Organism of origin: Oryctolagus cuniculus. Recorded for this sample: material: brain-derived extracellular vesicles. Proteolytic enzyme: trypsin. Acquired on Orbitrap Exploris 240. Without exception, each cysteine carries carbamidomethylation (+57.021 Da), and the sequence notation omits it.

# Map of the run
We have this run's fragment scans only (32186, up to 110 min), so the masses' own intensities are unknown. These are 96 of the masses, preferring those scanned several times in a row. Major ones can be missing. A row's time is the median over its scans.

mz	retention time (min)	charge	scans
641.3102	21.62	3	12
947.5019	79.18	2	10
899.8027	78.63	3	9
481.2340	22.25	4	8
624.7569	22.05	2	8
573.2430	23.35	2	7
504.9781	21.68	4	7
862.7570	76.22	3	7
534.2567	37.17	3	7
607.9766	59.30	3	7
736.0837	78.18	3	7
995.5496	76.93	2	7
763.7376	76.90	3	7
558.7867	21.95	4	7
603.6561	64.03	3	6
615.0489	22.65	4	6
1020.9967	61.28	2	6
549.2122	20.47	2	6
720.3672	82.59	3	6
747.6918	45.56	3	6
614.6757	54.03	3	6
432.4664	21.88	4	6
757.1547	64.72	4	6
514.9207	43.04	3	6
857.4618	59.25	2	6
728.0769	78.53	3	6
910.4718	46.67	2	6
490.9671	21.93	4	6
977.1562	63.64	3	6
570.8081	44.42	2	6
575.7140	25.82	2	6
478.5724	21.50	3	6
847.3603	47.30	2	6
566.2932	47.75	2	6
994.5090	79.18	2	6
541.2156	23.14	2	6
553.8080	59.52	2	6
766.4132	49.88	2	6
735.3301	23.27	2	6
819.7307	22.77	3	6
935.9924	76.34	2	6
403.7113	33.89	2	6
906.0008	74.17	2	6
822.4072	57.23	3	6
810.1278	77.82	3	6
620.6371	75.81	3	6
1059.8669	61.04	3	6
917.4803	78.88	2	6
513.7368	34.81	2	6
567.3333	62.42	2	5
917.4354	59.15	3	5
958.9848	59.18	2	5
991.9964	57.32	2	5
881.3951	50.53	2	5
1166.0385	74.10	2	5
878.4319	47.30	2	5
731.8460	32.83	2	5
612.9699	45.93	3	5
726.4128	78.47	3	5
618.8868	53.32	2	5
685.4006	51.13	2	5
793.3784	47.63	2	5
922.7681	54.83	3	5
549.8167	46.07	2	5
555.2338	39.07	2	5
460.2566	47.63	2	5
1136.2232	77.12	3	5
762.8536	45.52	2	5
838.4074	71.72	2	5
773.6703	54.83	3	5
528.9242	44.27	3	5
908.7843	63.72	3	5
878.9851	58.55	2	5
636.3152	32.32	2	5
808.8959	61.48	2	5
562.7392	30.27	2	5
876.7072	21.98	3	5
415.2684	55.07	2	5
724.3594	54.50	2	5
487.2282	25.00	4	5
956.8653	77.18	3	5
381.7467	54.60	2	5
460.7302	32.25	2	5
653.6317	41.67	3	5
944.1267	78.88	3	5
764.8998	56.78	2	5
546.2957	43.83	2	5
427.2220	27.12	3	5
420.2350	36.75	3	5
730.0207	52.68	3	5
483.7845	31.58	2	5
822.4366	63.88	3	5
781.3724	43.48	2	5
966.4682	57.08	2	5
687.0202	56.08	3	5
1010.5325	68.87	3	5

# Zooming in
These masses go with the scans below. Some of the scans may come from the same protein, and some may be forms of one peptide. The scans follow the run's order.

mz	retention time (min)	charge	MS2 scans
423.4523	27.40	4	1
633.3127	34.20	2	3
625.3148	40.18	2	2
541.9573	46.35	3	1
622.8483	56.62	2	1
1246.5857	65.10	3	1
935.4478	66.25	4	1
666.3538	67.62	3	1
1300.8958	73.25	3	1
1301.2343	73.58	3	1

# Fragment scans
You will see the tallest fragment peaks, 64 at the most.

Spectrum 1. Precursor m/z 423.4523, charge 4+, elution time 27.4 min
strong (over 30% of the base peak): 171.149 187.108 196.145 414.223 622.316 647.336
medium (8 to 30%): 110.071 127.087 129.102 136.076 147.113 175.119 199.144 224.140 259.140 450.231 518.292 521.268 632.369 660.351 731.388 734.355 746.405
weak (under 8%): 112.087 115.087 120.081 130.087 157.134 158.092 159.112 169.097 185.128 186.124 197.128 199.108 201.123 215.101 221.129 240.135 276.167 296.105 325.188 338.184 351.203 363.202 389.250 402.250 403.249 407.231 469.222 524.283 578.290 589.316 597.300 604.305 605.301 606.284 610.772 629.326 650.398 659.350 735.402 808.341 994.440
Fragment matches: Imm-H = 110.071, Imm-R-NH3 = 112.087, Imm-Y = 136.076, y1-NH3 = 158.092, y1 = 175.119, a2 = 186.124, y2 = 338.184, y3 = 469.222, y4 = 606.284, y10²⁺ = 610.772, y6 = 808.341, y8 = 994.440
Candidate: NVEKPESVSDHMYR, 90%
From: 5'-deoxynucleotidase HDDC2 (HDDC2, G1T245)
Probably co-isolated: VVEELTR (2+, m/z 423.24): b2 = 199.144, y2 = 276.167, y3 = 389.250, y4 = 518.292, y5 = 647.336, y6 = 746.405

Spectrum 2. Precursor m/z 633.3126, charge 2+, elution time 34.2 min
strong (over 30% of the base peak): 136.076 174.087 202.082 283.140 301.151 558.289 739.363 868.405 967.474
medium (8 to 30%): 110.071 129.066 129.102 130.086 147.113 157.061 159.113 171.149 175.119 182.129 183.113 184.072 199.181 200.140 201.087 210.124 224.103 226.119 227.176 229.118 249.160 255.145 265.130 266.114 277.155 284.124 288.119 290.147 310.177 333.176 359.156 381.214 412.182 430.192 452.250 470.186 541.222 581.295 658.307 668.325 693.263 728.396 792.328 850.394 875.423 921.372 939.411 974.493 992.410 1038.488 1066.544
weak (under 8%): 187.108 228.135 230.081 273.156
Fragment matches: y1-H2O = 129.102, y1-NH3 = 130.086, Imm-Y = 136.076, y1 = 147.113, a2 = 200.140, b2-H2O = 210.124, b2 = 228.135, y3 = 333.176, y5 = 558.289, y7 = 728.396, y8 = 875.423, y9-CH4SO = 974.493, y9 = 1038.488
Candidate: QVYM(ox)GLPQGEK, 99%
From: Glutamine synthetase (GLUL, G1SW00)

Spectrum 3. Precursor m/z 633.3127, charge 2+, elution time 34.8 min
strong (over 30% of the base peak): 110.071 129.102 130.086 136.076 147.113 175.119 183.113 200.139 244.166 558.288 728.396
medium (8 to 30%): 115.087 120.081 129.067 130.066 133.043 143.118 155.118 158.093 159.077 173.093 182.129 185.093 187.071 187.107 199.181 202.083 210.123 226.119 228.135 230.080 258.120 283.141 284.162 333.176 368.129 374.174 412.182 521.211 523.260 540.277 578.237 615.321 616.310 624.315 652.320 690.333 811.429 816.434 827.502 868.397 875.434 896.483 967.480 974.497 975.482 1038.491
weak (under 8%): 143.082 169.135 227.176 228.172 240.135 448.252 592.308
The same precursor as scan 2. Shared peaks include that scan's b2, y1, y3, y5, y7, y8 and y9.
Fragment matches: y1-H2O = 129.102, y1-NH3 = 130.086, Imm-Y = 136.076, y1 = 147.113, int(GE-CO) = 159.077, int(GE) = 187.071, a2 = 200.139, b2-H2O = 210.123, int(PQ) = 226.119, b2 = 228.135, int(PQG) = 283.141, y3 = 333.176, int(YM(ox)G) = 368.129, b3-NH3 = 374.174, int(PQGE) = 412.182, b4-NH3 = 521.211, y5-H2O = 540.277, y5 = 558.288, b5-NH3 = 578.237, parent-H2O²⁺ = 624.315, b6-H2O = 690.333, y7 = 728.396, y8-CH4SO = 811.429, y8 = 875.434, y9-CH4SO = 974.497, y9 = 1038.491
Candidate: QVYM(ox)GLPQGEK, 99%
From: Glutamine synthetase (GLUL, G1SW00)

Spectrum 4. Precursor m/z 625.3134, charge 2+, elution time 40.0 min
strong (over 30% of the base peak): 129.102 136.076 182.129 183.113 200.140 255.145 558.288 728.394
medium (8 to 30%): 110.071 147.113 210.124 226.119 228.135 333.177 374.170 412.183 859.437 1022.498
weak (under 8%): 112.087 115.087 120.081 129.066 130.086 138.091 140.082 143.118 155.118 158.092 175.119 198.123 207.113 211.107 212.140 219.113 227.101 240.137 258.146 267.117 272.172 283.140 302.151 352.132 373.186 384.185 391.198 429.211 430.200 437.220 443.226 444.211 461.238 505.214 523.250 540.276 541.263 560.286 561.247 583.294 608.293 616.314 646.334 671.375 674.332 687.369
Compared with scan 2, the neutral mass is about 16.00 Da lighter. Shared peaks include scan 2's b2, y1, y3, y5 and y7. Moved by the same mass: that scan's y8 to 859.437, y9 to 1022.498.
Fragment matches: y1-H2O = 129.102, y1-NH3 = 130.086, Imm-Y = 136.076, y1 = 147.113, int(PQ-CO) = 198.123, a2 = 200.140, b2-H2O = 210.124, b2-NH3 = 211.107, int(PQ) = 226.119, b2 = 228.135, y2-H2O = 258.146, int(PQG) = 283.140, int(MGL) = 302.151, y3 = 333.177, int(YMG) = 352.132, b3-H2O = 373.186, b3-NH3 = 374.170, b3 = 391.198, int(PQGE) = 412.183, y4-H2O = 443.226, y4-NH3 = 444.211, y4 = 461.238, b4-NH3 = 505.214, y5-H2O = 540.276, y5-NH3 = 541.263, y5 = 558.288, b5-H2O = 561.247, parent-H2O²⁺ = 616.314, y6 = 671.375, b6-H2O = 674.332, y7 = 728.394, y8 = 859.437, y9 = 1022.498
Candidate: QVYMGLPQGEK, 99%
From: Glutamine synthetase (GLUL, G1SW00)

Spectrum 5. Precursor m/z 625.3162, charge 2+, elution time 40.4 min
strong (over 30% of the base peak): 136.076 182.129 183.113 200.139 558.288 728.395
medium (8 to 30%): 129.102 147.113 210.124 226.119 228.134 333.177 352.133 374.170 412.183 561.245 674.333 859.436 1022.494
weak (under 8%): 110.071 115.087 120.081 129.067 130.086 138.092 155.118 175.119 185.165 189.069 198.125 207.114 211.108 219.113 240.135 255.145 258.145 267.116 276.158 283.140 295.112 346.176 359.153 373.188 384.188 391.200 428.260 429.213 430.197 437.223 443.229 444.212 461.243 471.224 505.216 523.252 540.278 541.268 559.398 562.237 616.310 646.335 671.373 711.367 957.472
The same precursor as scan 4 and at about the same time. Recurring here: scan 4's b3, y1, y3, y5, y6, y7, y8 and y9.
Fragment matches: y1-H2O = 129.102, y1-NH3 = 130.086, Imm-Y = 136.076, y1 = 147.113, int(MG) = 189.069, int(PQ-CO) = 198.125, a2 = 200.139, b2-H2O = 210.124, b2-NH3 = 211.108, int(PQ) = 226.119, b2 = 228.134, y2-H2O = 258.145, int(YM-CO) = 267.116, y2 = 276.158, int(PQG) = 283.140, int(YM) = 295.112, y3 = 333.177, int(YMG) = 352.133, b3-H2O = 373.188, b3-NH3 = 374.170, b3 = 391.200, int(PQGE) = 412.183, y4-H2O = 443.229, y4-NH3 = 444.212, b4-NH3 = 505.216, y5-H2O = 540.278, y5-NH3 = 541.268, y5 = 558.288, b5-H2O = 561.245, b5-NH3 = 562.237, parent-H2O²⁺ = 616.310, y6 = 671.373, b6-H2O = 674.333, y7-NH3 = 711.367, y7 = 728.395, y8 = 859.436, y9 = 1022.494
Candidate: QVYMGLPQGEK, 99%
From: Glutamine synthetase (GLUL, G1SW00)

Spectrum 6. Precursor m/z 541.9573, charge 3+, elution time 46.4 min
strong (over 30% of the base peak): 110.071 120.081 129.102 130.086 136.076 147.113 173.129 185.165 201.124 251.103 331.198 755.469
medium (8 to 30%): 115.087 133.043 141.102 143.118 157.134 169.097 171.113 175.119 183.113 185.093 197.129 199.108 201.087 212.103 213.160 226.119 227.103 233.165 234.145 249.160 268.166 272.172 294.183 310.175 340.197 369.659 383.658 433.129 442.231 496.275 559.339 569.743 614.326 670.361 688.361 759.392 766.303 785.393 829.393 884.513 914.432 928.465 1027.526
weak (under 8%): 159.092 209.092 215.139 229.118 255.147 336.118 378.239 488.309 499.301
Fragment matches: Imm-F = 120.081, y1-H2O = 129.102, y1-NH3 = 130.086, Imm-C(cam) = 133.043, y1 = 147.113, y3²⁺ = 197.129, b2-H2O = 226.119, b2-NH3 = 227.103, y2 = 294.183, b6-NH3²⁺ = 340.197, y6 = 829.393, y7 = 928.465
Candidate: KDPNKLVFCEVFK, 90%
From: Glutamine synthetase (GLUL, G1SW00)

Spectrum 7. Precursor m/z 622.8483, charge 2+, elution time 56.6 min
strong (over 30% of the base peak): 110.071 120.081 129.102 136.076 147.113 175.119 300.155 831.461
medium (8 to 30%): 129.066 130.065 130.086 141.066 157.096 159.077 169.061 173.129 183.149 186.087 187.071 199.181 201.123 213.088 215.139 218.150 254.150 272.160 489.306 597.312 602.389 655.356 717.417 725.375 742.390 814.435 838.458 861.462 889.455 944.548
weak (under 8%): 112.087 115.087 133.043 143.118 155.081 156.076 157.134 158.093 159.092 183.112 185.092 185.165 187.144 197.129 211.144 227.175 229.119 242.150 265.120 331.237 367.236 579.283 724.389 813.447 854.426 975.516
Fragment matches: none made
Candidate: none found
Part of the spectrum fits: RAQLADSFHLQQFFR (3+, m/z 621.99): y1 = 175.119, y4 = 597.312, b6 = 655.356, y5 = 725.375, y6 = 838.458, b8 = 889.455, y7 = 975.516

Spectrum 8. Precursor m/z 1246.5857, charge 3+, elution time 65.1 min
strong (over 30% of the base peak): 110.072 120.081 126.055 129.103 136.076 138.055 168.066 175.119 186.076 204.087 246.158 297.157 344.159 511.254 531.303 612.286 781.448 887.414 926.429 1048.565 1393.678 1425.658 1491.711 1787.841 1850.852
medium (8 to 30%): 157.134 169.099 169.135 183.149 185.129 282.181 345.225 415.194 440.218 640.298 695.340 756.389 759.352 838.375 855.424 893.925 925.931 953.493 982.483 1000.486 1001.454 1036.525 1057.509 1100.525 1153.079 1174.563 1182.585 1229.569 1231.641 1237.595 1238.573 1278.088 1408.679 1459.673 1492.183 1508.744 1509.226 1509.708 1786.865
Fragment matches: Imm-H = 110.072, Imm-F = 120.081, a2 = 157.134, y1 = 175.119, b2 = 185.129, y2 = 246.158, int(PAQ) = 297.157, int(AGTN) = 344.159, y3 = 345.225, b5-NH3 = 440.218, b6-NH3 = 511.254, y4 = 531.303, b7-NH3 = 640.298, y12-H2O²⁺ = 695.340, b8 = 756.389, int(PAQWEF) = 759.352, y6 = 781.448, b9 = 887.414, y16-CH4SO²⁺ = 893.925, y16²⁺ = 925.931, y16²⁺+i = 926.429, y8 = 953.493, y17²⁺ = 982.483, y9 = 1100.525, y10 = 1237.595, y24²⁺ = 1425.658, y16 = 1850.852
Candidate: IAGTNAEVMPAQWEFQIGPCEGIHM(ox)GDHLWVAR at M+1, 85%
From: Glutamine synthetase (GLUL, G1SW00)

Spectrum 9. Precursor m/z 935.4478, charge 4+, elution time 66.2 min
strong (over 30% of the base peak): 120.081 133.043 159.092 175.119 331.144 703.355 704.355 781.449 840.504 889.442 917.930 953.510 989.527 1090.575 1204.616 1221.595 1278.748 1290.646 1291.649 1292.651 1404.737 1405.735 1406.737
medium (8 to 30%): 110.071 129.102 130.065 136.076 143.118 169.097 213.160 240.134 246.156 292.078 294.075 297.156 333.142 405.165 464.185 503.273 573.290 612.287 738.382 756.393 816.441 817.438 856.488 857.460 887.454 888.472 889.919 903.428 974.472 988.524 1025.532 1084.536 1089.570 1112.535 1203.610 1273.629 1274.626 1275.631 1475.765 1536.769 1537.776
Fragment matches: Imm-H = 110.071, Imm-F = 120.081, Imm-C(cam) = 133.043, Imm-W = 159.092, y1 = 175.119, y2 = 246.156, int(PAQ) = 297.156, y16³⁺ = 612.287, b8-H2O = 738.382, b8 = 756.393, y6 = 781.449, b9 = 903.428, y16²⁺ = 917.930, y17²⁺ = 974.472, y9 = 1084.536, y10 = 1221.595
Candidate: IAGTNAEVM(ox)PAQWEFQIGPCEGIHMGDHLWVAR at M+2, 80%; else IAGTNAEVM(ox)PAQWEFQ(deam)IGPCEGIHMGDHLWVAR at M+1, 10%
Deamidation and a 13C precursor both add about 1 Da.
From: Glutamine synthetase (GLUL, G1SW00)

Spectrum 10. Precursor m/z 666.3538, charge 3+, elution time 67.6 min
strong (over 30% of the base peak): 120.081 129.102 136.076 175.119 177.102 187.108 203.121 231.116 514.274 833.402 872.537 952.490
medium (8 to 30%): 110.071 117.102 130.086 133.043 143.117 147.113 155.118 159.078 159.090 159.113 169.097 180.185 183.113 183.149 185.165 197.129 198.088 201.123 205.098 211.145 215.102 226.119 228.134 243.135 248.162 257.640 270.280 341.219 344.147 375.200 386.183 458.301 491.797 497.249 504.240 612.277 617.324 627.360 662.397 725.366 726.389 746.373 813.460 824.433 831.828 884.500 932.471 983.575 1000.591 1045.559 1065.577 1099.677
Fragment matches: Imm-H = 110.071, Imm-F = 120.081, int(VS-CO) = 159.113, int(VS-H2O) = 169.097, y1 = 175.119, int(VS) = 187.108, int(VQ) = 228.134, b2-H2O = 231.116, int(EI) = 243.135, int(IVQ) = 341.219, y3 = 375.200, b3 = 386.183, y4 = 504.240, y9-H2O²⁺ = 514.274, b5 = 612.277, y5 = 617.324, b6 = 725.366, y6 = 746.373, b7 = 824.433, y7 = 833.402, y8 = 932.471, b8 = 952.490, y9 = 1045.559, b9 = 1065.577
Candidate: FTHPEIVQLVSELEAER, 90%
From: 5'-deoxynucleotidase HDDC2 (HDDC2, G1T245)

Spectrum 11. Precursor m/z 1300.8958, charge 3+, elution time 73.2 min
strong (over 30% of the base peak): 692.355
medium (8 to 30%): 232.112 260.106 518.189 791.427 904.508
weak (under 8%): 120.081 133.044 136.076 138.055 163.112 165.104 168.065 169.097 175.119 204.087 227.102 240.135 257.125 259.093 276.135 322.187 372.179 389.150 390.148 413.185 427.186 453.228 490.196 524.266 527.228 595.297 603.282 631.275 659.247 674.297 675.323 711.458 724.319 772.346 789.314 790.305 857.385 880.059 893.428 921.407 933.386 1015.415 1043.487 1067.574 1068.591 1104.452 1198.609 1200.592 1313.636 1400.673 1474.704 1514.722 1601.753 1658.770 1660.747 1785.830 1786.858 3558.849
Fragment matches: Imm-F = 120.081, a1 = 133.044, Imm-Y = 136.076, int(PA) = 169.097, y1 = 175.119, int(PE) = 227.102, a2 = 232.112, int(PAA) = 240.135, int(EE) = 259.093, b2 = 260.106, int(FQ) = 276.135, y2 = 322.187, int(EEL) = 372.179, b3 = 389.150, int(PEW) = 413.185, y3 = 453.228, a4 = 490.196, b4 = 518.189, y4 = 524.266, int(PEWN) = 527.228, y5 = 595.297, a5 = 603.282, b5 = 631.275, int(PEWNF) = 674.297, y6-NH3 = 675.323, y6 = 692.355, y7 = 791.427, y8 = 904.508, y9 = 1067.574, y10 = 1198.609, y11 = 1313.636, y12 = 1400.673, y13 = 1514.722, y14 = 1601.753, y15 = 1658.770
Candidate: CVEELPEWNFDGSSTFQSEGSNSDMYLVPAAMFR, 99%
From: Glutamine synthetase (GLUL, G1SW00)

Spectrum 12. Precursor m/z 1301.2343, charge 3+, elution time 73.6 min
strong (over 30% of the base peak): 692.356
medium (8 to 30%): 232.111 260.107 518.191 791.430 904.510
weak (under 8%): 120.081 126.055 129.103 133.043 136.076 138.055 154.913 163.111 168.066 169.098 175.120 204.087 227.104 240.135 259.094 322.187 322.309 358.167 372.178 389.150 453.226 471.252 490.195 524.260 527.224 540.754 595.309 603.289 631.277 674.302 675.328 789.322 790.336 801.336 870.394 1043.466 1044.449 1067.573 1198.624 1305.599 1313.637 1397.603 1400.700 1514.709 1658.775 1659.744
Fragment matches: Imm-F = 120.081, a1 = 133.043, Imm-Y = 136.076, int(PA) = 169.098, y1 = 175.120, int(PE) = 227.104, a2 = 232.111, int(PAA) = 240.135, int(EE) = 259.094, b2 = 260.107, y2 = 322.187, int(EEL) = 372.178, b3 = 389.150, y3 = 453.226, a4 = 490.195, b4 = 518.191, y4 = 524.260, int(PEWN) = 527.224, y5 = 595.309, b5 = 631.277, y6-NH3 = 675.328, y6 = 692.356, int(PEWNFD) = 789.322, y7 = 791.430, y8 = 904.510, b8 = 1043.466, y9 = 1067.573, y10 = 1198.624, y11 = 1313.637, y13 = 1514.709, y15 = 1658.775
Candidate: CVEELPEWNFDGSSTFQSEGSNSDMYLVPAAMFR at M+1, 90%; else CVEELPEWN(deam)FDGSSTFQSEGSNSDMYLVPAAMFR, 5%
Deamidation and a 13C precursor both add about 1 Da.
From: Glutamine synthetase (GLUL, G1SW00)

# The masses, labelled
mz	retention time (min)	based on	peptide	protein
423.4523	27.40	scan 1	NVEKPESVSDHMYR	HDDC2
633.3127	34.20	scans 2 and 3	QVYM(ox)GLPQGEK	GLUL
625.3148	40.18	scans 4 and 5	QVYMGLPQGEK	GLUL
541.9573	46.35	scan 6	KDPNKLVFCEVFK	GLUL
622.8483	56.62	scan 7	unlabelled	-
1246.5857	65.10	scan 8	IAGTNAEVMPAQWEFQIGPCEGIHM(ox)GDHLWVAR at M+1	GLUL
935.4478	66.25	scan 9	IAGTNAEVM(ox)PAQWEFQIGPCEGIHMGDHLWVAR at M+2 (uncertain)	GLUL
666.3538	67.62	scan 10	FTHPEIVQLVSELEAER	HDDC2
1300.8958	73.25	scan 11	CVEELPEWNFDGSSTFQSEGSNSDMYLVPAAMFR	GLUL
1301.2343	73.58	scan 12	CVEELPEWNFDGSSTFQSEGSNSDMYLVPAAMFR at M+1	GLUL

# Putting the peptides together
- Scans 1 and 10: 2 peptides of 5'-deoxynucleotidase HDDC2 (HDDC2, G1T245). These scans cover residues 97-110 and 233-249 of its 262 residues.
- Scans 2, 3, 4, 5, 6, 8, 9, 11 and 12: 4 peptides of Glutamine synthetase (GLUL, G1SW00). These scans cover residues 15-25, 53-86, 91-103 and 190-222 of its 373 residues.